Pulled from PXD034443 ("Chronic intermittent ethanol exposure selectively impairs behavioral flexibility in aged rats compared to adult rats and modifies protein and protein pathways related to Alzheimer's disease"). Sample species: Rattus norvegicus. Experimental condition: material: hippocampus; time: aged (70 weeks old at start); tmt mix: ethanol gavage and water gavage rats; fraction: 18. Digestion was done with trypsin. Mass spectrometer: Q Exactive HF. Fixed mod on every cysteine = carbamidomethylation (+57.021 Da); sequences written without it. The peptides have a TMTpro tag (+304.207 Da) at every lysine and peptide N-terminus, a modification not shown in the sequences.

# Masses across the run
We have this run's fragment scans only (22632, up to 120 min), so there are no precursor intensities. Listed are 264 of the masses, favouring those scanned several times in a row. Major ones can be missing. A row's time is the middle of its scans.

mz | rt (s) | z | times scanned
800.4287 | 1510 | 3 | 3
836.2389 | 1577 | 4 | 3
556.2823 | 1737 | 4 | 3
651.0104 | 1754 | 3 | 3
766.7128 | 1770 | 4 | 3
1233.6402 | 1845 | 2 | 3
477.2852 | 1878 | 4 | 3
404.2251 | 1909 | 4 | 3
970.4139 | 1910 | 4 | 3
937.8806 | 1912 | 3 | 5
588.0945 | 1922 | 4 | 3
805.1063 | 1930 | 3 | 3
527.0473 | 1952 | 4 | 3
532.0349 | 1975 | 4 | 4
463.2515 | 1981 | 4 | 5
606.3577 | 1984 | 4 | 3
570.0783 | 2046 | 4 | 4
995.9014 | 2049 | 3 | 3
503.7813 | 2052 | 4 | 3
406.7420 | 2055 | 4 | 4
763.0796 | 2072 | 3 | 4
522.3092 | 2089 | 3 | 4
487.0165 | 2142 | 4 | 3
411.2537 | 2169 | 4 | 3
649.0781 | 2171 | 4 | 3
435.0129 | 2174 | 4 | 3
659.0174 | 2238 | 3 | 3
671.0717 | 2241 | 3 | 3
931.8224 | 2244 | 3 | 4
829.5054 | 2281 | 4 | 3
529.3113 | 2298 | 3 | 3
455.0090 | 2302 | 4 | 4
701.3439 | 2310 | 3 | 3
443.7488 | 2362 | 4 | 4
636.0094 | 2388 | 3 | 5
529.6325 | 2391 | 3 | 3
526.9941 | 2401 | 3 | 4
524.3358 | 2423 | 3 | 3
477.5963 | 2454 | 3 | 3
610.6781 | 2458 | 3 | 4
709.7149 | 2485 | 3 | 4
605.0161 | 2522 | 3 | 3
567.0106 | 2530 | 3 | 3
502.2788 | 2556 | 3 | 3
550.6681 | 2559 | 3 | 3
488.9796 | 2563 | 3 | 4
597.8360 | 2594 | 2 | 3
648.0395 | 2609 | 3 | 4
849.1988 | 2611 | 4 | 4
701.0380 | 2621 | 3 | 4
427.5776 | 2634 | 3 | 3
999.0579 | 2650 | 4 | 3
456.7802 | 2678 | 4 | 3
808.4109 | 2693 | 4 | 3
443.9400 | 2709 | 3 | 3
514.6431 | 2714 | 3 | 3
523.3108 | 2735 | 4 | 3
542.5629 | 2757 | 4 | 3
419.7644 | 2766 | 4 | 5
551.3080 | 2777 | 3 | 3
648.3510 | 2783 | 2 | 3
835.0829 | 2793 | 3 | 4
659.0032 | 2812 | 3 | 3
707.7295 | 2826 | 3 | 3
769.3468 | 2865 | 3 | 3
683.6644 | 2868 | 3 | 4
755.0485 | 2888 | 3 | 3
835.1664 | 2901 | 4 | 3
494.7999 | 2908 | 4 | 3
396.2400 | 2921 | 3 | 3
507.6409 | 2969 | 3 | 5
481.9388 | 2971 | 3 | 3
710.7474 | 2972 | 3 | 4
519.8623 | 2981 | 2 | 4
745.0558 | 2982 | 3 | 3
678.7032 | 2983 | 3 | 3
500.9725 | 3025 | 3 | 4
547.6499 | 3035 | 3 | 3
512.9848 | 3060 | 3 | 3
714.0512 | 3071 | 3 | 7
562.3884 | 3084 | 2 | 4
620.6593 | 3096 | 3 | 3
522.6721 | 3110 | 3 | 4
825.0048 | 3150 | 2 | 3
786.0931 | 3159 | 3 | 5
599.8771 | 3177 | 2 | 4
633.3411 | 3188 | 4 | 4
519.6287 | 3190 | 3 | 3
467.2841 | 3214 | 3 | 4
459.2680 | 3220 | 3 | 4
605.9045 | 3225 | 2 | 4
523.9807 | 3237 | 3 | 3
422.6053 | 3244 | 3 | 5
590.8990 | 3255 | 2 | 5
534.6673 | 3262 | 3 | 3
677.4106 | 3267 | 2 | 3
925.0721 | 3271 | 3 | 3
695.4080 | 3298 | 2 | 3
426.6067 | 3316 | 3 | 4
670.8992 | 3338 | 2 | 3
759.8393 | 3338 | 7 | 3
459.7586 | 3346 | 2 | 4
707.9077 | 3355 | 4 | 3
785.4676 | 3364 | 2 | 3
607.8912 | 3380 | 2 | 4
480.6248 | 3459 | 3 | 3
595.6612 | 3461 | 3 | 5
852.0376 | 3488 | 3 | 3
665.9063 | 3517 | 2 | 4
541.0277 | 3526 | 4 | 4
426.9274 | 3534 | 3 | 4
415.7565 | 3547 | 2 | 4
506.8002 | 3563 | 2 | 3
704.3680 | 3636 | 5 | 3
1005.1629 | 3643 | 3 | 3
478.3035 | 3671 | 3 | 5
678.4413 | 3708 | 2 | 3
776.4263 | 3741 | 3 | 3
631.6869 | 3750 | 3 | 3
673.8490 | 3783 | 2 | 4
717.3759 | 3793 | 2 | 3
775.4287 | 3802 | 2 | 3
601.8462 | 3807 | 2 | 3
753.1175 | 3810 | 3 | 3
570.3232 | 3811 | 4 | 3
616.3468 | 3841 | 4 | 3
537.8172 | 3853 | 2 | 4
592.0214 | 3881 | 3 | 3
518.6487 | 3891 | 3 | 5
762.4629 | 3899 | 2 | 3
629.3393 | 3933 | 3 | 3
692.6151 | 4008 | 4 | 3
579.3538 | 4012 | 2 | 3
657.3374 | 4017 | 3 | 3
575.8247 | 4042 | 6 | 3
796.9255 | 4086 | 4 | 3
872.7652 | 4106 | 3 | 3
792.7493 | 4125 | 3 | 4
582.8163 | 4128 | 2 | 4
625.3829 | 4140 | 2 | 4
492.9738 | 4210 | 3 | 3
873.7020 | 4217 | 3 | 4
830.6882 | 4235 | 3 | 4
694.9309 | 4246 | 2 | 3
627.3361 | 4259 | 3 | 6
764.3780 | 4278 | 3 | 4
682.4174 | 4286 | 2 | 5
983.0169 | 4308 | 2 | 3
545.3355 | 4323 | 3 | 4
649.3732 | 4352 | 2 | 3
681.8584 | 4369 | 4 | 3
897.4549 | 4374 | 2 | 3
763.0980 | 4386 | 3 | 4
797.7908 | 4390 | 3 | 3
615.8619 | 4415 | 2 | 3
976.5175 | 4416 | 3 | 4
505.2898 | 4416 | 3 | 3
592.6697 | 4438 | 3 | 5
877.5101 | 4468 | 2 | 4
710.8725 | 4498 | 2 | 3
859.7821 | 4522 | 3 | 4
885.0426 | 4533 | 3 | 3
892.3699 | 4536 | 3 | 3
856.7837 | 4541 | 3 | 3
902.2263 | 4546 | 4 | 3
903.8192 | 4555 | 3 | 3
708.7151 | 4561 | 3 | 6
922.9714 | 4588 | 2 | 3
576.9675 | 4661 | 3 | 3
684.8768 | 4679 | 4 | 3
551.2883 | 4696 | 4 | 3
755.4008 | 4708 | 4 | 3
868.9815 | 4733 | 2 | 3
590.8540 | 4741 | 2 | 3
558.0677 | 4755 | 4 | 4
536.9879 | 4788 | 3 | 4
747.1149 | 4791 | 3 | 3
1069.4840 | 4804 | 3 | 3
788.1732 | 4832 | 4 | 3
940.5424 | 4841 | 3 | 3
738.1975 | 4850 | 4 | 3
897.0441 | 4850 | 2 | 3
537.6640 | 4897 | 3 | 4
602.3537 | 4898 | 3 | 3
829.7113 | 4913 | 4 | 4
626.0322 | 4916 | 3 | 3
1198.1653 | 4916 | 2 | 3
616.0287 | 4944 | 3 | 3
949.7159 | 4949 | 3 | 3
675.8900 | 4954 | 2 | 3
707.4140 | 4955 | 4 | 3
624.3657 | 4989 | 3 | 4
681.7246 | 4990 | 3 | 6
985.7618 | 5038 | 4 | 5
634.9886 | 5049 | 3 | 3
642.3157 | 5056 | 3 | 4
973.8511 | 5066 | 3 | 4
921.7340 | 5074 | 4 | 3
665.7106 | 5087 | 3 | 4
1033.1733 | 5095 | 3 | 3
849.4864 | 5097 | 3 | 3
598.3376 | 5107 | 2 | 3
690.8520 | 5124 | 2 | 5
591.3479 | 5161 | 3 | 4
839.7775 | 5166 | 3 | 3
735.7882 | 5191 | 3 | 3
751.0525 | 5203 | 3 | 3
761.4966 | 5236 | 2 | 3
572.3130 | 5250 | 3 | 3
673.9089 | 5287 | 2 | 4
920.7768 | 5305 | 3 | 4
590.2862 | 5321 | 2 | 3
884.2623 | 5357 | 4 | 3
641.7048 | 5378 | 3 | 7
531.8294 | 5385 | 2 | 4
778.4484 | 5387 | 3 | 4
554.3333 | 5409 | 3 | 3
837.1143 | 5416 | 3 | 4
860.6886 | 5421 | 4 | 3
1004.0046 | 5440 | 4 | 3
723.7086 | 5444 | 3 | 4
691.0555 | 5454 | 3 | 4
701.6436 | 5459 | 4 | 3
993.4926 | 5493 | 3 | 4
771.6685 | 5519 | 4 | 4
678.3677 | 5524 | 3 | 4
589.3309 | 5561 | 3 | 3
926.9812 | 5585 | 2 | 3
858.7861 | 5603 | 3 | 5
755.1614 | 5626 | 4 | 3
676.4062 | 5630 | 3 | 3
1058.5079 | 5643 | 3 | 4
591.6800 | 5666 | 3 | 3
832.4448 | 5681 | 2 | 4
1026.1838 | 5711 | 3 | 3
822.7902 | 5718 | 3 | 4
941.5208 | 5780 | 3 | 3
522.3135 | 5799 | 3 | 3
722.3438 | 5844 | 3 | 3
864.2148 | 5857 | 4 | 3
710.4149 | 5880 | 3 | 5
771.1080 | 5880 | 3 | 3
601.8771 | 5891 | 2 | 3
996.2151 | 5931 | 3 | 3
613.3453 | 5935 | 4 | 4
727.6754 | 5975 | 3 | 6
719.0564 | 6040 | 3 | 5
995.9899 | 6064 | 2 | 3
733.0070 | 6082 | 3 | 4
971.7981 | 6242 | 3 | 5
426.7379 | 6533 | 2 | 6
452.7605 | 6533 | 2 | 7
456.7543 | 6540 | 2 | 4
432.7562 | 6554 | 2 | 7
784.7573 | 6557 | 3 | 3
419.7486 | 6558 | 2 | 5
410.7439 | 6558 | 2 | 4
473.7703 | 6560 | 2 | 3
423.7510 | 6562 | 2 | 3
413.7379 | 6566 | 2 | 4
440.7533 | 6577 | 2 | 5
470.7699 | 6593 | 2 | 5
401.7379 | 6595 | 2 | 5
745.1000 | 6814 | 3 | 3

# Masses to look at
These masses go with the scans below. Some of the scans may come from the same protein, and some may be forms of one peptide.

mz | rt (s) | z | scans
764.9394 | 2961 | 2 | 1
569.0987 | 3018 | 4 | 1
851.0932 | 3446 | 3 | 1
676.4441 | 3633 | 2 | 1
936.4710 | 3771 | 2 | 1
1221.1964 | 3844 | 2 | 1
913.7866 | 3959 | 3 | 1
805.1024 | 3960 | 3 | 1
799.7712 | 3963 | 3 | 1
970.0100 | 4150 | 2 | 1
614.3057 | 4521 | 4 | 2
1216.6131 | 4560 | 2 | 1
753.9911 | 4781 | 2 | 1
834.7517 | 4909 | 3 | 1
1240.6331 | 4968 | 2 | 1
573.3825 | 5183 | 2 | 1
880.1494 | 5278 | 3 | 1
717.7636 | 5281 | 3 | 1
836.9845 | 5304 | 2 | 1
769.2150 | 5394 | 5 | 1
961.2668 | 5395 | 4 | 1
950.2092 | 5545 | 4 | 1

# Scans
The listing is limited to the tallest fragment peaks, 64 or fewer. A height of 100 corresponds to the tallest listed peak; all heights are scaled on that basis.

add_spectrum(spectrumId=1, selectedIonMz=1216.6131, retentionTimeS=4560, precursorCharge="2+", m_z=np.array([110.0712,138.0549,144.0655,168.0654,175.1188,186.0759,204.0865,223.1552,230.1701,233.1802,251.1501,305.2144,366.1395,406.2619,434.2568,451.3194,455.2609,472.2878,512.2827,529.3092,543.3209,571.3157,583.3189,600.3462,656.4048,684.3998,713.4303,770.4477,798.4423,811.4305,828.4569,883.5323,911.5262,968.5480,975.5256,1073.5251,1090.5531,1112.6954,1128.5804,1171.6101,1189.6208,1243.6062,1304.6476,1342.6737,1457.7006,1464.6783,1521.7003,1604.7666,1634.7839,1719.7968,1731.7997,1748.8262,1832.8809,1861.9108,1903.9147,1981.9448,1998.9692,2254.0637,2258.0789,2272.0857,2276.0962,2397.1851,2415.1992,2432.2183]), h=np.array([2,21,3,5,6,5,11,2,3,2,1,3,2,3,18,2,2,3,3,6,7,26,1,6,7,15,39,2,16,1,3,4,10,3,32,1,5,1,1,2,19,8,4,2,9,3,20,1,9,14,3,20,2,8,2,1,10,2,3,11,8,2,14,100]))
Proposed sequence: EHINLGCDVDFDIAGPSIR, probability 99%
From: Non-selective voltage-gated ion channel VDAC1 (Vdac1, Q9Z2L0)
Peaks accounted for: 175.12 (y1), 472.29 (y4), 529.31 (y5), 600.35 (y6), 713.43 (y7), 828.46 (y8), 975.53 (y9), 1090.55 (y10), 1189.62 (y11), 1304.65 (y12), 1464.68 (y13), 1521.70 (y14), 1634.78 (y15), 1748.83 (y16), 1861.91 (y17), 1998.97 (y18), 434.26 (b1), 571.32 (b2), 684.40 (b3), 798.44 (b4), 911.53 (b5), 968.55 (b6), 1128.58 (b7), 1243.61 (b8), 1342.67 (b9), 1457.70 (b10), 1604.77 (b11), 1719.80 (b12), 1832.88 (b13), 1903.91 (b14), 455.26 (y4-17), 512.28 (y5-17), 583.32 (y6-17), 811.43 (y8-17), 1073.53 (y10-17), 1171.61 (y11-18), 1731.80 (y16-17), 1981.94 (y18-17), 406.26 (a1), 543.32 (a2), 656.40 (a3), 770.45 (a4), 883.53 (a5), 2432.22 (parent), 223.16 (internal HI-28), 251.15 (internal HI), 110.07 (imm. H), 305.21 (cleaved tag)

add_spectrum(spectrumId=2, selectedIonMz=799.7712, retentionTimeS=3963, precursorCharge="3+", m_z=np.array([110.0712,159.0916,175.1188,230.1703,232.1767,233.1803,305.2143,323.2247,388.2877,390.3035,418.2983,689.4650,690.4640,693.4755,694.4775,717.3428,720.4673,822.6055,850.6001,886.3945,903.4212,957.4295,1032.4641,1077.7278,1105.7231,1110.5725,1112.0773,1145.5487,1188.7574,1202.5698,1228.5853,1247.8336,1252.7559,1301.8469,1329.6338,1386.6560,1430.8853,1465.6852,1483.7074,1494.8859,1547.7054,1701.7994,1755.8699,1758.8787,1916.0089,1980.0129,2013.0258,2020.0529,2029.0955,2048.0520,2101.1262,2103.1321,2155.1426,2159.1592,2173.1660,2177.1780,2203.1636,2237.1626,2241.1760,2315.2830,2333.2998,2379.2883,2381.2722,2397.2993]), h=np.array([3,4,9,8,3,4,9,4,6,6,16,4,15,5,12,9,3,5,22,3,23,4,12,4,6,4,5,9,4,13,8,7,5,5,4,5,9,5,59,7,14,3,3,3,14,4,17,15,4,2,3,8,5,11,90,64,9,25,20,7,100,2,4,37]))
Proposed sequence: LKPGTM(+15.99)IEWGNNWAR, probability 99%
From: Nipsnap homolog 1 (Nipsnap1, A0A8I6ALY8)
Peaks accounted for: 175.12 (y1), 717.34 (y6), 903.42 (y7), 1032.46 (y8), 1145.55 (y9), 1547.71 (y13), 1980.01 (y14), 418.30 (b1), 850.60 (b2), 1105.72 (b5), 1252.76 (b6), 1494.89 (b8), 886.39 (y7-17), 1228.59 (y10-64), 1329.63 (y11-64), 1386.66 (y12-64), 1483.71 (y13-64), 1916.01 (y14-64), 1188.76 (b6-64), 1301.85 (b7-64), 1430.89 (b8-64), 390.30 (a1), 822.61 (a2), 1077.73 (a5), 2397.30 (parent), 159.09 (imm. W), 305.21 (cleaved tag)

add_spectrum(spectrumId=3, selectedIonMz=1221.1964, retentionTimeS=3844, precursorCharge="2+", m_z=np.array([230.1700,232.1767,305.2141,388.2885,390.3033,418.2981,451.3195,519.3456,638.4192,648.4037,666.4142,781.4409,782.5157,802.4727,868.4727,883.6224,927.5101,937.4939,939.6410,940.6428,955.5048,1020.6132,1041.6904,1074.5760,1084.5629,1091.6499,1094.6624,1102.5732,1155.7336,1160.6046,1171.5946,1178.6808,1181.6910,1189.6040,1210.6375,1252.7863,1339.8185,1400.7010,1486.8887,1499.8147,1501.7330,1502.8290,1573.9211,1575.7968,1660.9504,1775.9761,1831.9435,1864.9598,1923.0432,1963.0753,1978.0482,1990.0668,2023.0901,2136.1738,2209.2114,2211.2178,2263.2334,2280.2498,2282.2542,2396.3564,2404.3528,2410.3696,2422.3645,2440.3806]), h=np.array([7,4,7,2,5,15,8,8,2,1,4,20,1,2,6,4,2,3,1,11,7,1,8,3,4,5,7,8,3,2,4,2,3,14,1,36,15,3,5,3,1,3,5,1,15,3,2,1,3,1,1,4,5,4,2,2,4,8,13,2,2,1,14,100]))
Proposed sequence: LTFDSSFSPNTGKK, probability 99%
From: Non-selective voltage-gated ion channel VDAC1 (Vdac1, Q9Z2L0)
Peaks accounted for: 451.32 (y1), 883.62 (y2), 940.64 (y3), 1041.69 (y4), 1155.73 (y5), 1252.79 (y6), 1339.82 (y7), 1486.89 (y8), 1573.92 (y9), 1660.95 (y10), 1775.98 (y11), 1923.04 (y12), 418.30 (b1), 519.35 (b2), 666.41 (b3), 781.44 (b4), 868.47 (b5), 955.50 (b6), 1102.57 (b7), 1189.60 (b8), 1400.70 (b10), 648.40 (b3-18), 937.49 (b6-18), 1084.56 (b7-18), 1171.59 (b8-18), 390.30 (a1), 638.42 (a3), 927.51 (a6), 1074.58 (a7), 802.47 (internal PNTGK), 305.21 (cleaved tag)

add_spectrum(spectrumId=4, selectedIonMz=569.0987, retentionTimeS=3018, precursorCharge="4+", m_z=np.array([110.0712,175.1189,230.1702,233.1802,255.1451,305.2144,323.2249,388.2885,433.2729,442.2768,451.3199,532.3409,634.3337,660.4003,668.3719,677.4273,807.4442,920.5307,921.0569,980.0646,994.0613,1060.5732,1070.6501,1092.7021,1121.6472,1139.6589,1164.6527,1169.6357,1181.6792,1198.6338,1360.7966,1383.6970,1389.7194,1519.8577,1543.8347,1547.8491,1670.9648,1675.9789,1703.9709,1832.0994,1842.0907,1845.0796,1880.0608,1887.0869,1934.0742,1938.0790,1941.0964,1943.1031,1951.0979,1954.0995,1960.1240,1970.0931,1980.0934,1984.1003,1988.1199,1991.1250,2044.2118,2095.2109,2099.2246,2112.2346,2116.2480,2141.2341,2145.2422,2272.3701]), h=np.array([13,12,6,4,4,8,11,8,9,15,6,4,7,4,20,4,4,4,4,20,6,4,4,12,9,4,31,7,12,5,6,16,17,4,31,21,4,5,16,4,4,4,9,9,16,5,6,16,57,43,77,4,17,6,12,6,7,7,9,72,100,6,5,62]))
Proposed sequence: QVQKPFLRPELGPR, probability 99%
From: Ubiquitin conjugation factor E4 (Ube4b, A0A8I6GAW9)
Peaks accounted for: 175.12 (y1), 442.28 (y4), 668.37 (y6), 1181.68 (y10), 921.06 (y13(2+)), 433.27 (b1), 532.34 (b2), 660.40 (b3), 1092.70 (b4), 1832.10 (b10), 255.15 (y2-17), 807.44 (y7-17), 920.53 (y8-17), 1164.65 (y10-17), 305.21 (cleaved tag)

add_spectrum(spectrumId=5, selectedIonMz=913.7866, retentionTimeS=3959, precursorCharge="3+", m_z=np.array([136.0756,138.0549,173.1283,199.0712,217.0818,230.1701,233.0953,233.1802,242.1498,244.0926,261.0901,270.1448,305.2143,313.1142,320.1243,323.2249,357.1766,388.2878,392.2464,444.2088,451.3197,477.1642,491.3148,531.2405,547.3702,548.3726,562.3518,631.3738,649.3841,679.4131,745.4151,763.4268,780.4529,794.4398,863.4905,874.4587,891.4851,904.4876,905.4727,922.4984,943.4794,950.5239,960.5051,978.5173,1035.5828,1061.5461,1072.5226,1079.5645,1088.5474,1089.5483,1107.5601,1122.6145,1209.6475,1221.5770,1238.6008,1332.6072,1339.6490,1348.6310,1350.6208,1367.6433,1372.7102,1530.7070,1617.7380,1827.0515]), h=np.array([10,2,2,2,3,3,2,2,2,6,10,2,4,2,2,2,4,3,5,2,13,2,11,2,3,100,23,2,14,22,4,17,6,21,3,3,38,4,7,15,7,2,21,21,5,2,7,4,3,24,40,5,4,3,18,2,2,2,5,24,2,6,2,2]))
Proposed sequence: SVASNQSEMEYSSLQDMPK, probability 99%
From: Cell cycle and apoptosis regulator 2 (Ccar2, F1LM55)
Peaks accounted for: 451.32 (y1), 548.37 (y2), 679.41 (y3), 794.44 (y4), 922.50 (y5), 1035.58 (y6), 1122.61 (y7), 1209.65 (y8), 1372.71 (y9), 392.25 (b1), 491.31 (b2), 562.35 (b3), 649.38 (b4), 763.43 (b5), 891.49 (b6), 978.52 (b7), 1107.56 (b8), 1238.60 (b9), 1367.64 (b10), 1530.71 (b11), 1617.74 (b12), 904.49 (y5-18), 905.47 (y5-17), 631.37 (b4-18), 745.42 (b5-18), 874.46 (b6-17), 960.51 (b7-18), 1089.55 (b8-18), 1221.58 (b9-17), 1350.62 (b10-17), 863.49 (a6), 950.52 (a7), 1079.56 (a8), 1339.65 (a10), 199.07 (internal SE-18), 217.08 (internal SE), 233.10 (internal EM-28), 242.15 (internal LQ), 244.09 (internal QD), 261.09 (internal EM), 357.18 (internal LQD), 444.21 (internal SLQD), 477.16 (internal SEME), 136.08 (imm. Y), 305.21 (cleaved tag)

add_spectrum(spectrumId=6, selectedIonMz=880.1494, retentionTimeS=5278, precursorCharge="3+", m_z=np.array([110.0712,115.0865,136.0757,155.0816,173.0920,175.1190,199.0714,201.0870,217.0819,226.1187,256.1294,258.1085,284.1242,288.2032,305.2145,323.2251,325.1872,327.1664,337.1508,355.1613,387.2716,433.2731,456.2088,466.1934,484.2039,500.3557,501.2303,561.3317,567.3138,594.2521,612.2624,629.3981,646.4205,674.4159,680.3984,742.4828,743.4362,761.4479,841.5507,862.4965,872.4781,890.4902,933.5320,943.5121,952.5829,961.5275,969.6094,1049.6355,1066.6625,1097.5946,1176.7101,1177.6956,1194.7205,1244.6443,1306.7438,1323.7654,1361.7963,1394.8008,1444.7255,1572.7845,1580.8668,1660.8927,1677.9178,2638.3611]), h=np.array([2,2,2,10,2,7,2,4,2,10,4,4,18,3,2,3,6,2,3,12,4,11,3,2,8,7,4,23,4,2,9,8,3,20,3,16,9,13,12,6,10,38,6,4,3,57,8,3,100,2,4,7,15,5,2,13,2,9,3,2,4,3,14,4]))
Proposed sequence: QQLSEAPGEAEQPQVLEIVLR, probability 99%
From: Glutamate-rich 5 (Erich5, A0ABK0KZ75)
Peaks accounted for: 175.12 (y1), 288.20 (y2), 387.27 (y3), 500.36 (y4), 629.40 (y5), 742.48 (y6), 841.55 (y7), 969.61 (y8), 1066.66 (y9), 1194.72 (y10), 1323.77 (y11), 1394.80 (y12), 1580.87 (y14), 1677.92 (y15), 433.27 (b1), 561.33 (b2), 674.42 (b3), 761.45 (b4), 890.49 (b5), 961.53 (b6), 1244.64 (b9), 1444.73 (b11), 1572.78 (b12), 952.58 (y8-17), 1049.64 (y9-17), 1176.71 (y10-18), 1177.70 (y10-17), 1306.74 (y11-17), 1660.89 (y15-17), 743.44 (b4-18), 872.48 (b5-18), 943.51 (b6-18), 1097.59 (b8-18), 646.42 (a3), 862.50 (a5), 933.53 (a6), 155.08 (internal PG), 173.09 (internal EA-28), 199.07 (internal SE-18), 201.09 (internal EA), 217.08 (internal SE), 226.12 (internal QP), 258.11 (internal EQ), 284.12 (internal PGE), 325.19 (internal PQV), 337.15 (internal EQP-18), 355.16 (internal EQP), 484.20 (internal PGEAE), 567.31 (internal PQVLE), 612.26 (internal PGEAEQ), 680.40 (internal PQVLEI), 305.21 (cleaved tag)

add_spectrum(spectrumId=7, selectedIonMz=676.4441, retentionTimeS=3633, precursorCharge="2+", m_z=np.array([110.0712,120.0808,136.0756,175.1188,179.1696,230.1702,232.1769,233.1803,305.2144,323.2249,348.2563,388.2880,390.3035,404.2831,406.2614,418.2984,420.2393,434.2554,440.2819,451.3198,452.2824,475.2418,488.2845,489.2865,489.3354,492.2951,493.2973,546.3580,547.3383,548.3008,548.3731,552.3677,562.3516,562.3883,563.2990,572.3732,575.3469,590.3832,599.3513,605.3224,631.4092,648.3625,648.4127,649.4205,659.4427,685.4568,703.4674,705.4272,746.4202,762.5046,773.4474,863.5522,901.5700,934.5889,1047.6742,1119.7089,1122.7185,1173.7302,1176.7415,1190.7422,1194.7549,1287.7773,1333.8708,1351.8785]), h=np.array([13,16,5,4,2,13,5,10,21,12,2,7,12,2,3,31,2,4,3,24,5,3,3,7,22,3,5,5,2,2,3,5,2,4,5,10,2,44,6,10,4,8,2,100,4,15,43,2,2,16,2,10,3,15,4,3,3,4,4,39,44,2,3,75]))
Proposed sequence: LATLPTK, probability 99%
From: Phosphatidylinositol 4-kinase beta (Pi4kb, O08561)
Peaks accounted for: 451.32 (y1), 552.37 (y2), 649.42 (y3), 762.50 (y4), 863.55 (y5), 934.59 (y6), 418.30 (b1), 489.34 (b2), 590.38 (b3), 703.47 (b4), 901.57 (b6), 631.41 (y3-18), 572.37 (b3-18), 685.46 (b4-18), 390.30 (a1), 562.39 (a3), 1351.88 (parent), 305.21 (cleaved tag)

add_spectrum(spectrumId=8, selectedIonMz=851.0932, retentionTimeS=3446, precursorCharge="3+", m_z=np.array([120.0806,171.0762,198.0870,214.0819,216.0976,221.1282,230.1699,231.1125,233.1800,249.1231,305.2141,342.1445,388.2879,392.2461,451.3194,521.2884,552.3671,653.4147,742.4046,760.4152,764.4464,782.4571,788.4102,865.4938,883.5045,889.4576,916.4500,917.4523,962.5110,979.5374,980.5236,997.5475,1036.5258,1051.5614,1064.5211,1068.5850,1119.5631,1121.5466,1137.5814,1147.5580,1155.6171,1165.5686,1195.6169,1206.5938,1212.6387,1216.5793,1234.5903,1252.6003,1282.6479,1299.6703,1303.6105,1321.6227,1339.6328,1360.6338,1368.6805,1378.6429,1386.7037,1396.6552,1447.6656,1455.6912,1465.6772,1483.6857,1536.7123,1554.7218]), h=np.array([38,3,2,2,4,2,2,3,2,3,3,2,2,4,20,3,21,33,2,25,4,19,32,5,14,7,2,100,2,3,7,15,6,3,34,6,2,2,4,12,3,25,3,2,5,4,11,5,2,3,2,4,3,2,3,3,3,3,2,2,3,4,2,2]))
Proposed sequence: SEN(-17.03)GLEFTSSGSANTETTK, probability 70%
From: Non-selective voltage-gated ion channel VDAC1 (Vdac1, Q9Z2L0), if the peptide is right
Peaks accounted for: 451.32 (y1), 552.37 (y2), 653.41 (y3), 782.46 (y4), 883.50 (y5), 997.55 (y6), 1068.59 (y7), 1155.62 (y8), 1212.64 (y9), 1299.67 (y10), 1386.70 (y11), 392.25 (b1), 521.29 (b2), 788.41 (b5), 917.45 (b6), 1064.52 (b7), 1165.57 (b8), 1252.60 (b9), 1339.63 (b10), 1396.66 (b11), 1483.69 (b12), 1554.72 (b13), 764.45 (y4-18), 865.49 (y5-18), 979.54 (y6-18), 980.52 (y6-17), 1051.56 (y7-17), 1195.62 (y9-17), 1282.65 (y10-17), 1368.68 (y11-18), 1147.56 (b8-18), 1234.59 (b9-18), 1321.62 (b10-18), 1378.64 (b11-18), 1465.68 (b12-18), 1536.71 (b13-18), 760.42 (a5), 889.46 (a6), 1036.53 (a7), 1137.58 (a8), 1455.69 (a12), 198.09 (internal NT-18), 216.10 (internal NT), 221.13 (internal FT-28), 231.11 (internal FT-18), 249.12 (internal FT), 120.08 (imm. F), 305.21 (cleaved tag)

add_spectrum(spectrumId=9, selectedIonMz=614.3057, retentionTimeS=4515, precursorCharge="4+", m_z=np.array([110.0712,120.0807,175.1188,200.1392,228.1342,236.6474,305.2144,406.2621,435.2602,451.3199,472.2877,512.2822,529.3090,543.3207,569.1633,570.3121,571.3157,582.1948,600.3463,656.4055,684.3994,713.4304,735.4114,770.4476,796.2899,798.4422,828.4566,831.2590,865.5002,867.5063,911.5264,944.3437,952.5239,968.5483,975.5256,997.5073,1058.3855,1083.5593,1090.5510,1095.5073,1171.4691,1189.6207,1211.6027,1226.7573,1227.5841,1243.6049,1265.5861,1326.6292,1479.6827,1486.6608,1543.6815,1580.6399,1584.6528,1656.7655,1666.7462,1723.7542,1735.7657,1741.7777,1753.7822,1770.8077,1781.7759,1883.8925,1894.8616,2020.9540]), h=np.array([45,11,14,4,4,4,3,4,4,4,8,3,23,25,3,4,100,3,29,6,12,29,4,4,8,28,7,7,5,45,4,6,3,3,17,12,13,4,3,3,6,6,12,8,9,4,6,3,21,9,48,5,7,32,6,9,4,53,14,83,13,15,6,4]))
Compared with scan 1, this peptide measures about 21.98 Da heavier. Shared peaks include scan 1's b8, y1, y4, y5, y6, y7, y8 and y9. Moved by the same mass: scan 1's b10 to 1479.68, b12 to 1741.78, y11 to 1211.60, y12 to 1326.63, y13 to 1486.66.
Proposed sequence: EHINLGCDVDFDIAGPSIR plus a sodium ion in place of a proton (+21.982 Da), site not determined, probability 90%
From: Non-selective voltage-gated ion channel VDAC1 (Vdac1, Q9Z2L0)
Peaks accounted for: 175.12 (y1), 472.29 (y4), 236.65 (y4(2+)), 529.31 (y5), 600.35 (y6), 713.43 (y7), 828.46 (y8), 975.53 (y9), 1211.60 (y11), 1326.63 (y12), 1486.66 (y13), 1543.68 (y14), 1656.77 (y15), 1770.81 (y16), 1883.89 (y17), 2020.95 (y18), 571.32 (b2), 684.40 (b3), 798.44 (b4), 911.53 (b5), 968.55 (b6), 1243.60 (b8), 1479.68 (b10), 1741.78 (b12), 228.13 (y4-17(2+)), 512.28 (y5-17), 1095.51 (y10-17), 1753.78 (y16-17), 1723.75 (b12-18), 406.26 (a1), 543.32 (a2), 656.41 (a3), 770.45 (a4), 110.07 (imm. H), 120.08 (imm. F), 305.21 (cleaved tag)

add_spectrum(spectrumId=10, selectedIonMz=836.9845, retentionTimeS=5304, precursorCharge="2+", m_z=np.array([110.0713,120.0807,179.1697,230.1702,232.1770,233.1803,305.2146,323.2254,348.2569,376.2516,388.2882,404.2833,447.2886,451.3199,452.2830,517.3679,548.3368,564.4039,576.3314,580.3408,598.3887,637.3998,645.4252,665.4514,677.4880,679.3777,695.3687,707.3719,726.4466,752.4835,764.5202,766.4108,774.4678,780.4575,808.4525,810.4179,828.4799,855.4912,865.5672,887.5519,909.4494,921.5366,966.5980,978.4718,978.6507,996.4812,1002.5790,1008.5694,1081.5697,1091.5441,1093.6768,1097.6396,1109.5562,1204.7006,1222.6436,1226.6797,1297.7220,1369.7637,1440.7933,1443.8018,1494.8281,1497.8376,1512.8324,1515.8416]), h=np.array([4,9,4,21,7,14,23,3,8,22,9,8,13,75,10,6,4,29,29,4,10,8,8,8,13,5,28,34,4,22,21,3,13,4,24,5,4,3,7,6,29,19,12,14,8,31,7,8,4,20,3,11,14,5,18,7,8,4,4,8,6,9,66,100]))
Proposed sequence: AAEMMASLLK, probability 99%
From: Kinesin-1 heavy chain (Kif5b, Q2PQA9)
Peaks accounted for: 451.32 (y1), 564.40 (y2), 677.49 (y3), 764.52 (y4), 966.60 (y6), 1097.64 (y7), 1226.68 (y8), 1297.72 (y9), 376.25 (b1), 447.29 (b2), 576.33 (b3), 707.37 (b4), 909.45 (b6), 996.48 (b7), 1109.56 (b8), 1222.64 (b9), 978.47 (b7-18), 348.26 (a1), 548.34 (a3), 679.38 (a4), 1081.57 (a8), 305.21 (cleaved tag)

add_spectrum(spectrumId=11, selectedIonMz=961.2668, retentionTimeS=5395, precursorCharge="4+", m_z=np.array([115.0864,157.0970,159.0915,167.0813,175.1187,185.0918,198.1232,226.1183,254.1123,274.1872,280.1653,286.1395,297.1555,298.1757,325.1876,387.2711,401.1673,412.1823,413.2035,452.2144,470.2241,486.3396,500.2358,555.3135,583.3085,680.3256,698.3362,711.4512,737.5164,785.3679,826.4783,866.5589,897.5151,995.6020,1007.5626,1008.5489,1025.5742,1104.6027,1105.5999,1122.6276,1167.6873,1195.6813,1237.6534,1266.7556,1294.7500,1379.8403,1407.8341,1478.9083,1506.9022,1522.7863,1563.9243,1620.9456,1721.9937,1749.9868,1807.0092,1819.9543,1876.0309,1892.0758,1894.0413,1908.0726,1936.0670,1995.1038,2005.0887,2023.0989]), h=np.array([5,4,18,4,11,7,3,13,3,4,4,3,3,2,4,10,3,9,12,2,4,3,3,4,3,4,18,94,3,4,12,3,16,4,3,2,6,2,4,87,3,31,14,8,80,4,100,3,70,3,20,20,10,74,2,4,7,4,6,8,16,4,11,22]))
Proposed sequence: KEEEAVLVGGEWSPSLDGLDPQADPQVLVR, probability 99%
From: Cell cycle and apoptosis regulator 2 (Ccar2, F1LM55)
Peaks accounted for: 175.12 (y1), 274.19 (y2), 387.27 (y3), 486.34 (y4), 711.45 (y6), 826.48 (y7), 897.52 (y8), 1025.57 (y9), 1122.63 (y10), 1237.65 (y11), 1522.79 (y14), 1819.95 (y17), 737.52 (b1), 866.56 (b2), 995.60 (b3), 1195.68 (b5), 1294.75 (b6), 1407.83 (b7), 1506.90 (b8), 1563.92 (b9), 1620.95 (b10), 1749.99 (b11), 1936.07 (b12), 2023.10 (b13), 1007.56 (y9-18), 1008.55 (y9-17), 1105.60 (y10-17), 2005.09 (b13-18), 1167.69 (a5), 1266.76 (a6), 1379.84 (a7), 1478.91 (a8), 1721.99 (a11), 1908.07 (a12), 1995.10 (a13), 157.10 (internal VG), 167.08 (internal SP-18), 185.09 (internal SP), 198.12 (internal PQ-28), 226.12 (internal PQ), 280.17 (internal PSL-18), 286.14 (internal LDG), 297.16 (internal PQA), 298.18 (internal PSL), 325.19 (internal PQV), 401.17 (internal DGLD), 412.18 (internal DPQA), 413.20 (internal PSLD), 470.22 (internal PSLDG), 583.31 (internal PSLDGL), 159.09 (imm. W)

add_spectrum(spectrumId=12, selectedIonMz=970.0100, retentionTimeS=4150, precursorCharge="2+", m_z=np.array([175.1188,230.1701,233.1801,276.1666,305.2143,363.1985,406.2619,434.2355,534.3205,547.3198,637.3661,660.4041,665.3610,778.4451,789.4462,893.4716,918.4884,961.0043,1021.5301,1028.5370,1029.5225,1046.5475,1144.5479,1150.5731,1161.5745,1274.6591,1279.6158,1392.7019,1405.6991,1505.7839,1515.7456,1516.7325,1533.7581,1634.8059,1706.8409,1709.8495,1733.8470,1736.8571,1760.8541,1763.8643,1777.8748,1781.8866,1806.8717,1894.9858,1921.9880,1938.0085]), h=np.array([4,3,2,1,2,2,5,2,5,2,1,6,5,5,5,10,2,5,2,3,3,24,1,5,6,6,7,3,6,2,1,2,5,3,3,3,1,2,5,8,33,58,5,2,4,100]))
Proposed sequence: TQMLDQEELLASTR, probability 99%
From: Kinesin-1 heavy chain (Kif5b, Q2PQA9)
Peaks accounted for: 175.12 (y1), 276.17 (y2), 363.20 (y3), 434.24 (y4), 547.32 (y5), 660.40 (y6), 789.45 (y7), 918.49 (y8), 1046.55 (y9), 1161.57 (y10), 1274.66 (y11), 1405.70 (y12), 1533.76 (y13), 406.26 (b1), 534.32 (b2), 665.36 (b3), 778.45 (b4), 893.47 (b5), 1021.53 (b6), 1150.57 (b7), 1279.62 (b8), 1392.70 (b9), 1505.78 (b10), 1028.54 (y9-18), 1029.52 (y9-17), 1144.55 (y10-17), 1515.75 (y13-18), 1516.73 (y13-17), 637.37 (a3), 961.00 (parent-18(2+)), 305.21 (cleaved tag)

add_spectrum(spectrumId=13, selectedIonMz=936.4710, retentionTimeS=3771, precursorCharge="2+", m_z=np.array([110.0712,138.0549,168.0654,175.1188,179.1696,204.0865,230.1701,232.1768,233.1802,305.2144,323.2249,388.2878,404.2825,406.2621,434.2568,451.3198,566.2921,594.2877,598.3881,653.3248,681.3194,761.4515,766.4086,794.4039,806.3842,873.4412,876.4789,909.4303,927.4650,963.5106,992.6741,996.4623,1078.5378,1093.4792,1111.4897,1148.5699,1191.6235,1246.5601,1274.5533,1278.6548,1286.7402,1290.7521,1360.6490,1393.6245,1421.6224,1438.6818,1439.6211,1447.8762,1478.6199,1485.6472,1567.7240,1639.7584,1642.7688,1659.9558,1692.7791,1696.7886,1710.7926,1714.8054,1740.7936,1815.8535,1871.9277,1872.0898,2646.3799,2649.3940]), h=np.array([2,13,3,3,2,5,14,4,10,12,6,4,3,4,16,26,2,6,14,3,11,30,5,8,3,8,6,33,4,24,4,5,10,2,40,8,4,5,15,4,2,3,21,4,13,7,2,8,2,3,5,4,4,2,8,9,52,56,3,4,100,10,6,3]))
Proposed sequence: ECSLDSDYFK, probability 99%
From: Ubiquitin conjugation factor E4 (Ube4b, A0A8I6GAW9)
Peaks accounted for: 451.32 (y1), 598.39 (y2), 761.45 (y3), 876.48 (y4), 963.51 (y5), 1078.54 (y6), 1191.62 (y7), 1278.65 (y8), 1438.68 (y9), 434.26 (b1), 594.29 (b2), 681.32 (b3), 794.40 (b4), 909.43 (b5), 996.46 (b6), 1111.49 (b7), 1274.55 (b8), 1421.62 (b9), 1093.48 (b7-18), 406.26 (a1), 566.29 (a2), 653.32 (a3), 766.41 (a4), 1246.56 (a8), 1393.62 (a9), 927.47 (parent-18(2+)), 1871.93 (parent), 305.21 (cleaved tag)

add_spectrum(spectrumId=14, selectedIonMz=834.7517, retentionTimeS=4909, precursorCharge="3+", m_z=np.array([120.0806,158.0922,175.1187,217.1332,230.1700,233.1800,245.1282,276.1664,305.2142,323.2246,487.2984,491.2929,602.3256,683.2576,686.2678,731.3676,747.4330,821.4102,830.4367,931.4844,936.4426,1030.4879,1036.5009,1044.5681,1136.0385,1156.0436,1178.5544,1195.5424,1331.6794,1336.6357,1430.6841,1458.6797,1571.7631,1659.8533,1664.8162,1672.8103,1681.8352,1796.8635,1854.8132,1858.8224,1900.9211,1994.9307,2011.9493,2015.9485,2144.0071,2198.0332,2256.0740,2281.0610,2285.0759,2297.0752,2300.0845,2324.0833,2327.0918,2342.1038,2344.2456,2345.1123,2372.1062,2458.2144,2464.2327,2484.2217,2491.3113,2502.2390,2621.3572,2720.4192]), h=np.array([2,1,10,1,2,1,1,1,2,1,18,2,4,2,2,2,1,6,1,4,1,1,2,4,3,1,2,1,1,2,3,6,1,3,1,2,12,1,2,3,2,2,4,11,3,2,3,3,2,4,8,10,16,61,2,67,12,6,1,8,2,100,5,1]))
Proposed sequence: none found

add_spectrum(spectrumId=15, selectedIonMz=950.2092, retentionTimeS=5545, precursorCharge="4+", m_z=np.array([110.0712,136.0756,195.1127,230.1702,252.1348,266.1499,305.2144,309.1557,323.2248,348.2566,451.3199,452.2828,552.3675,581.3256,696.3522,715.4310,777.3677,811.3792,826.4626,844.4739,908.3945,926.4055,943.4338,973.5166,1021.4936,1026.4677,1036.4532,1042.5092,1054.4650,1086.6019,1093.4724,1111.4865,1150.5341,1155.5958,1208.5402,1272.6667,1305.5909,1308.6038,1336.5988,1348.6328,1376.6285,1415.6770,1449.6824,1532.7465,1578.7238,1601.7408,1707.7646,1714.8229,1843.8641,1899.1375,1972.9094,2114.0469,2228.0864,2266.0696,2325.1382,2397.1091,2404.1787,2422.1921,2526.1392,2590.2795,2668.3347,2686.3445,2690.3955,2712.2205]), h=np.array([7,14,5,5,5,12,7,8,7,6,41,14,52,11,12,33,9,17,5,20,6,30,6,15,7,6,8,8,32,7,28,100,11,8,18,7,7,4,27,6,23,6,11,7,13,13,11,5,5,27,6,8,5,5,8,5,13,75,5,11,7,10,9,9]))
Proposed sequence: FEDDDQGPPAPPNPFSHLMEGELEEYTK, probability 99%
From: Gamma-adducin (Add3, Q62847)
Peaks accounted for: 451.32 (y1), 552.37 (y2), 715.43 (y3), 844.47 (y4), 973.52 (y5), 1086.60 (y6), 1272.67 (y8), 1532.75 (y10), 2114.05 (y15), 2228.09 (y16), 2325.14 (y17), 2422.19 (y18), 2590.28 (y20), 452.28 (b1), 581.33 (b2), 696.35 (b3), 811.38 (b4), 926.41 (b5), 1054.47 (b6), 1111.49 (b7), 1208.54 (b8), 1305.59 (b9), 1376.63 (b10), 2266.07 (b18), 2397.11 (b19), 2526.14 (b20), 2712.22 (b22), 826.46 (y4-18), 2404.18 (y18-18), 908.39 (b5-18), 1036.45 (b6-18), 1093.47 (b7-18), 1026.47 (a6), 1348.63 (a10), 195.11 (internal PP), 252.13 (internal GPP), 266.15 (internal PPA), 309.16 (internal PPN), 110.07 (imm. H), 136.08 (imm. Y), 305.21 (cleaved tag)

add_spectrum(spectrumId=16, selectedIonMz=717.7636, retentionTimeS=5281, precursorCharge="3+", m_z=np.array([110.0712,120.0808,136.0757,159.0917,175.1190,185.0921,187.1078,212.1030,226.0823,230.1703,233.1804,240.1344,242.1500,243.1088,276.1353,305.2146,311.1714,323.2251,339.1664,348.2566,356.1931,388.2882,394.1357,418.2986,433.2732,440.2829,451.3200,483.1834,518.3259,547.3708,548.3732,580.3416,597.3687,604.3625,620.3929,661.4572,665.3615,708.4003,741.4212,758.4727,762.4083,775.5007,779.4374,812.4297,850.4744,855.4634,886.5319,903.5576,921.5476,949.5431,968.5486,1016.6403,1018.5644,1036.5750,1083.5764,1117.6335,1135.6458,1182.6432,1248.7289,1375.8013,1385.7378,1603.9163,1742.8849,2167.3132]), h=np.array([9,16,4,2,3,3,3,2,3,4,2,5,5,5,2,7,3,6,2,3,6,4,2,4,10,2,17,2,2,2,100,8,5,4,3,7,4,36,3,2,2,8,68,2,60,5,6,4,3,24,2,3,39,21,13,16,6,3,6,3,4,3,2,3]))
Proposed sequence: QFQAAVSVIQNLPK, probability 99%
From: Acyl-CoA-binding domain-containing protein 4 (Acbd4, Q6DGF9)
Peaks accounted for: 451.32 (y1), 548.37 (y2), 661.46 (y3), 775.50 (y4), 903.56 (y5), 1016.64 (y6), 433.27 (b1), 580.34 (b2), 708.40 (b3), 779.44 (b4), 850.47 (b5), 949.54 (b6), 1036.58 (b7), 1135.65 (b8), 1248.73 (b9), 1603.92 (b12), 758.47 (y4-17), 886.53 (y5-17), 762.41 (b4-17), 1018.56 (b7-18), 1117.63 (b8-18), 921.55 (a6), 187.11 (internal VS), 242.15 (internal IQ), 243.11 (internal QN), 276.14 (internal FQ), 356.19 (internal IQN), 120.08 (imm. F), 305.21 (cleaved tag)

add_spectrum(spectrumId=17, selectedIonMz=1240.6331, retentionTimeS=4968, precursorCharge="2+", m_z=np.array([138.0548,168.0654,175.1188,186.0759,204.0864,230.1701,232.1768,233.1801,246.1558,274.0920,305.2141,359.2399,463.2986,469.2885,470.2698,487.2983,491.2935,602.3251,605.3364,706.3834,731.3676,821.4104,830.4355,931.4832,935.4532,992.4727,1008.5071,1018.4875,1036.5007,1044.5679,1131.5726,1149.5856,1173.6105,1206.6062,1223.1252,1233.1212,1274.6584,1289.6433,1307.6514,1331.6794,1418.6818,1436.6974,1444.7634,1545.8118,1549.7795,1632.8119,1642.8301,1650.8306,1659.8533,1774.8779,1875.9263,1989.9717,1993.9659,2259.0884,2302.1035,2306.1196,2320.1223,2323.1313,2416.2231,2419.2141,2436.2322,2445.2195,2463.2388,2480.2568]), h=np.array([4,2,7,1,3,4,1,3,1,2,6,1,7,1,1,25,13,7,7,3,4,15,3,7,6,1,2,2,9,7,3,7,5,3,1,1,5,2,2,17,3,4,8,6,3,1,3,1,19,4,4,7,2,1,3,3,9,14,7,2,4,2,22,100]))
Proposed sequence: WNTDNTLGTEITVEDQLAR, probability 99%
From: Non-selective voltage-gated ion channel VDAC1 (Vdac1, Q9Z2L0)
Peaks accounted for: 175.12 (y1), 246.16 (y2), 359.24 (y3), 487.30 (y4), 602.33 (y5), 731.37 (y6), 830.44 (y7), 931.48 (y8), 1044.57 (y9), 1173.61 (y10), 1274.66 (y11), 1331.68 (y12), 1444.76 (y13), 1545.81 (y14), 1659.85 (y15), 1774.88 (y16), 1875.93 (y17), 1989.97 (y18), 491.29 (b1), 605.34 (b2), 706.38 (b3), 821.41 (b4), 935.45 (b5), 1036.50 (b6), 1149.59 (b7), 1206.61 (b8), 1307.65 (b9), 1436.70 (b10), 1549.78 (b11), 1650.83 (b12), 1993.97 (b15), 469.29 (y4-18), 470.27 (y4-17), 1642.83 (y15-17), 1018.49 (b6-18), 1131.57 (b7-18), 1289.64 (b9-18), 1418.68 (b10-18), 1632.81 (b12-18), 463.30 (a1), 1008.51 (a6), 2480.26 (parent), 305.21 (cleaved tag)

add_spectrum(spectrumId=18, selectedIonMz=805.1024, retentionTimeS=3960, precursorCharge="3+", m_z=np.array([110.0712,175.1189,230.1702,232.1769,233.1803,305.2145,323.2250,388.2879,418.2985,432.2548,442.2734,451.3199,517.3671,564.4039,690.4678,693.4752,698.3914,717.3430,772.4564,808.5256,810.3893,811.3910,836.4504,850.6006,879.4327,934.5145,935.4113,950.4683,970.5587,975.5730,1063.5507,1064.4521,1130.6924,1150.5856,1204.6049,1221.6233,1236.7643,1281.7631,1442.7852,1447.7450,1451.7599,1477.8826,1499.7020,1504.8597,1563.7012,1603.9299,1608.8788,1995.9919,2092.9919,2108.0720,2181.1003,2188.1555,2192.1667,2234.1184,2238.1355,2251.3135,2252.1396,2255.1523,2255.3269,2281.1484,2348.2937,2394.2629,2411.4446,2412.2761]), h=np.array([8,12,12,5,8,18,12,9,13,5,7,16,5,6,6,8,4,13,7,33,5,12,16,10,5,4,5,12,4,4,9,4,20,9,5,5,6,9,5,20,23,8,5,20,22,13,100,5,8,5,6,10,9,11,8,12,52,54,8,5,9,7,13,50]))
Proposed sequence: LKPGTMIEW(+31.99)GNNWAR, probability 40%
From: Nipsnap homolog 1 (Nipsnap1, A0A8I6ALY8), if the peptide is right
Peaks accounted for: 175.12 (y1), 717.34 (y6), 935.41 (y7), 1064.45 (y8), 1563.70 (y13), 1995.99 (y14), 418.30 (b1), 850.60 (b2), 1236.76 (b6), 934.51 (b11(2+)), 305.21 (cleaved tag)

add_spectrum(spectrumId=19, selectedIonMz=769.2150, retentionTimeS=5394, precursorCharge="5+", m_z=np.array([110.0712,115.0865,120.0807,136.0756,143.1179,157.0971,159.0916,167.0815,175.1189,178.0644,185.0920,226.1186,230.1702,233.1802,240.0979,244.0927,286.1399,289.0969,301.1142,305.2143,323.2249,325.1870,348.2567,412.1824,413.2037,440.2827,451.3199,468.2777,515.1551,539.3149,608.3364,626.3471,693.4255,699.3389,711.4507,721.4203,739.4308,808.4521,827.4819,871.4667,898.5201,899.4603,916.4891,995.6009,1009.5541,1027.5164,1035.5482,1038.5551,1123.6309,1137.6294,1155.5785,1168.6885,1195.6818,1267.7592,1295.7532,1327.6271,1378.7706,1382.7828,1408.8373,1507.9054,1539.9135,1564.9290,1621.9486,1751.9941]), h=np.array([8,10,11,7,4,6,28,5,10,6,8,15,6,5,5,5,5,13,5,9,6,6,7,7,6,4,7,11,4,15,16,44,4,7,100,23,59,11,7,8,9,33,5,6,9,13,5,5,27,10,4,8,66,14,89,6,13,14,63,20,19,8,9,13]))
The same neutral mass as scan 11, in a different charge state and at about the same time. Shared peaks include scan 11's b3, b5, y1 and y6.
Proposed sequence: KEEEAVLVGGEWSPSLDGLDPQADPQVLVR, probability 60%
From: Cell cycle and apoptosis regulator 2 (Ccar2, F1LM55), if the peptide is right
Peaks accounted for: 175.12 (y1), 711.45 (y6), 995.60 (b3), 1195.68 (b5), 808.45 (y7-18), 244.09 (internal GGE), 286.14 (internal LDG), 325.19 (internal PQV), 412.18 (internal DPQA), 413.20 (internal PSLD), 159.09 (imm. W), 305.21 (cleaved tag)

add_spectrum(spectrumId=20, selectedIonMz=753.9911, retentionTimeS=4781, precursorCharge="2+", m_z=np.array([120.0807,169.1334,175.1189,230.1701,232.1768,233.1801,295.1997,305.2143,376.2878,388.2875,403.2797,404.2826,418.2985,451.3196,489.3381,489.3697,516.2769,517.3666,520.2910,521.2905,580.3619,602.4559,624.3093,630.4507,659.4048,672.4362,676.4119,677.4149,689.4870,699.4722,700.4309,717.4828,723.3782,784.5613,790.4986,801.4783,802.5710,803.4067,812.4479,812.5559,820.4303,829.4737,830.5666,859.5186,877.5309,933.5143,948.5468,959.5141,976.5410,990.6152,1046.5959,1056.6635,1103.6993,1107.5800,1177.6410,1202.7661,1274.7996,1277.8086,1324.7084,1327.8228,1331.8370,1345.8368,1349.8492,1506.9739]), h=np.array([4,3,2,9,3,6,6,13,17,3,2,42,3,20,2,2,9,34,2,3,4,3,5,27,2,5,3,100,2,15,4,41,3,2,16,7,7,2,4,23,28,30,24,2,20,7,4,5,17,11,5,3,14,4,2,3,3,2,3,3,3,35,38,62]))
Proposed sequence: VLLSLPEK, probability 99%
From: Cell cycle and apoptosis regulator 2 (Ccar2, F1LM55)
Peaks accounted for: 451.32 (y1), 580.36 (y2), 677.41 (y3), 790.50 (y4), 877.53 (y5), 990.62 (y6), 1103.70 (y7), 404.28 (b1), 517.37 (b2), 630.45 (b3), 717.48 (b4), 830.57 (b5), 1056.66 (b7), 659.40 (y3-18), 859.52 (y5-18), 699.47 (b4-18), 812.56 (b5-18), 376.29 (a1), 489.37 (a2), 602.46 (a3), 689.49 (a4), 802.57 (a5), 1506.97 (parent), 305.21 (cleaved tag)

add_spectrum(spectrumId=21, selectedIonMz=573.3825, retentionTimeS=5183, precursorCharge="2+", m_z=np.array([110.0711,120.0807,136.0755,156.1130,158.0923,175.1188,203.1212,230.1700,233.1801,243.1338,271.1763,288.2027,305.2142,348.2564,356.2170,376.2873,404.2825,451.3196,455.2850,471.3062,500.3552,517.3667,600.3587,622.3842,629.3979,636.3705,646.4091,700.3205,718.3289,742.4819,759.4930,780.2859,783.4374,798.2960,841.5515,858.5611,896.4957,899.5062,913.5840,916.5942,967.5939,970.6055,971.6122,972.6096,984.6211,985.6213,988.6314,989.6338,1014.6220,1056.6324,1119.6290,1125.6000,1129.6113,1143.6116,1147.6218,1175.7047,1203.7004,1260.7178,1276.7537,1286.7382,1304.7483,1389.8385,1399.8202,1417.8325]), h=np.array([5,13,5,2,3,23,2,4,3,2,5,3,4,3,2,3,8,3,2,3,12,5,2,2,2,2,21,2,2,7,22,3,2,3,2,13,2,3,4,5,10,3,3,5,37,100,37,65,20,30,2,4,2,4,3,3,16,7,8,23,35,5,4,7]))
Against scan 6, this peptide measures about 1492.68 Da lighter. The peaks in common include scan 6's y1, y2, y4, y5 and y6.
Proposed sequence: VLEIVLR, probability 85% or VLELVLR, probability 5% or VLELVIR, probability 5%
The sequence fits with Ile and with Leu.
From: Glutamate-rich 5 (Erich5, A0ABK0KZ75)
Peaks accounted for (top candidate): 175.12 (y1), 288.20 (y2), 500.36 (y4), 629.40 (y5), 742.48 (y6), 404.28 (b1), 517.37 (b2), 646.41 (b3), 759.49 (b4), 858.56 (b5), 158.09 (y1-17), 271.18 (y2-17), 376.29 (a1), 305.21 (cleaved tag)

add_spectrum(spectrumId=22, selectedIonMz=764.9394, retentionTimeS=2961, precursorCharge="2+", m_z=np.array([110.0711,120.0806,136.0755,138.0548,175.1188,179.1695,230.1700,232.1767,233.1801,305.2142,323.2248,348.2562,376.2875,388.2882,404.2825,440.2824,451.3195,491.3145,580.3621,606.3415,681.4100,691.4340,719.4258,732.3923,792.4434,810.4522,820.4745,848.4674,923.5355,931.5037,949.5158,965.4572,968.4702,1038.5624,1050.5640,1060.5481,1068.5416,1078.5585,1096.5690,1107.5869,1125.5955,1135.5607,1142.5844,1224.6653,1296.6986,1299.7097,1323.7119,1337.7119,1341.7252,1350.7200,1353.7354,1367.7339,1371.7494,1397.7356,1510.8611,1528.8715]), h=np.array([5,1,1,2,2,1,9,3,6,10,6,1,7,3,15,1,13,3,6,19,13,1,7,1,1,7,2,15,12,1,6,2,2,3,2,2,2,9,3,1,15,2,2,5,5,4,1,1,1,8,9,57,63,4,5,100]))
Proposed sequence: VSDLETEK, probability 99%
From: Golgin subfamily A member 4 (Golga4, Q5U4E6)
Peaks accounted for: 451.32 (y1), 580.36 (y2), 681.41 (y3), 810.45 (y4), 923.54 (y5), 1038.56 (y6), 1125.60 (y7), 404.28 (b1), 491.31 (b2), 606.34 (b3), 719.43 (b4), 848.47 (b5), 949.52 (b6), 1078.56 (b7), 792.44 (y4-18), 1107.59 (y7-18), 931.50 (b6-18), 1060.55 (b7-18), 376.29 (a1), 691.43 (a4), 820.47 (a5), 1050.56 (a7), 1528.87 (parent), 305.21 (cleaved tag)

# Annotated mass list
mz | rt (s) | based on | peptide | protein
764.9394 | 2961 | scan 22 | VSDLETEK | Golga4
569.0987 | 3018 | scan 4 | QVQKPFLRPELGPR | Ube4b
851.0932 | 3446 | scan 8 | SEN(-17.03)GLEFTSSGSANTETTK (uncertain) | Vdac1, if the peptide is right
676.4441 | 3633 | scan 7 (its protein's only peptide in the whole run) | LATLPTK | Pi4kb (rests on one peptide)
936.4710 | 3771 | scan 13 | ECSLDSDYFK | Ube4b
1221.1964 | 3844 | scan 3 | LTFDSSFSPNTGKK | Vdac1
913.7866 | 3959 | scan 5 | SVASNQSEMEYSSLQDMPK | Ccar2
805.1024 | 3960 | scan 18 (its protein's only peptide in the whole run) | LKPGTMIEW(+31.99)GNNWAR (only a guess) | Nipsnap1, if the peptide is right (rests on one peptide)
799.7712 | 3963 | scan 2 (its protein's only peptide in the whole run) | LKPGTM(+15.99)IEWGNNWAR | Nipsnap1 (rests on one peptide)
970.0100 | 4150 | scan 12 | TQMLDQEELLASTR | Kif5b
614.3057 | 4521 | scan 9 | EHINLGCDVDFDIAGPSIR and a sodium ion in place of a proton (+21.982 Da), position not fixed by the fragments | Vdac1
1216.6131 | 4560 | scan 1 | EHINLGCDVDFDIAGPSIR | Vdac1
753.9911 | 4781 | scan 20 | VLLSLPEK | Ccar2
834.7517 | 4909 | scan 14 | unknown | -
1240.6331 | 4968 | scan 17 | WNTDNTLGTEITVEDQLAR | Vdac1
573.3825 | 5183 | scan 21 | VLEIVLR | Erich5
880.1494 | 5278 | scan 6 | QQLSEAPGEAEQPQVLEIVLR | Erich5
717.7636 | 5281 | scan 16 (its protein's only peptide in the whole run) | QFQAAVSVIQNLPK | Acbd4 (rests on one peptide)
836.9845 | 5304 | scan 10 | AAEMMASLLK | Kif5b
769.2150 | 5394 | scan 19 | KEEEAVLVGGEWSPSLDGLDPQADPQVLVR (uncertain) | Ccar2, if the peptide is right
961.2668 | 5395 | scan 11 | KEEEAVLVGGEWSPSLDGLDPQADPQVLVR | Ccar2
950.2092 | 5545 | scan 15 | FEDDDQGPPAPPNPFSHLMEGELEEYTK | Add3

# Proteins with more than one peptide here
- Scans 1, 3, 9 and 17: 3 peptides of Non-selective voltage-gated ion channel VDAC1 (Vdac1, Q9Z2L0). These scans cover residues 75-93, 97-110 and 121-139 of its 283 residues. Scan 8 may belong here too.
- Scans 4 and 13: 2 peptides of Ubiquitin conjugation factor E4 (Ube4b, A0A8I6GAW9). These scans cover residues 619-628 and 1189-1202 of its 1388 residues.
- Scans 5, 11 and 20: 3 peptides of Cell cycle and apoptosis regulator 2 (Ccar2, F1LM55). These scans cover residues 353-382, 558-565 and 674-692 of its 922 residues. Scan 19 may belong here too.
- Scans 6 and 21: 2 peptides of Glutamate-rich 5 (Erich5, A0ABK0KZ75). These scans cover residues 234-254 of its 367 residues.
- Scans 10 and 12: 2 peptides of Kinesin-1 heavy chain (Kif5b, Q2PQA9). These scans cover residues 451-464 and 551-560 of its 963 residues.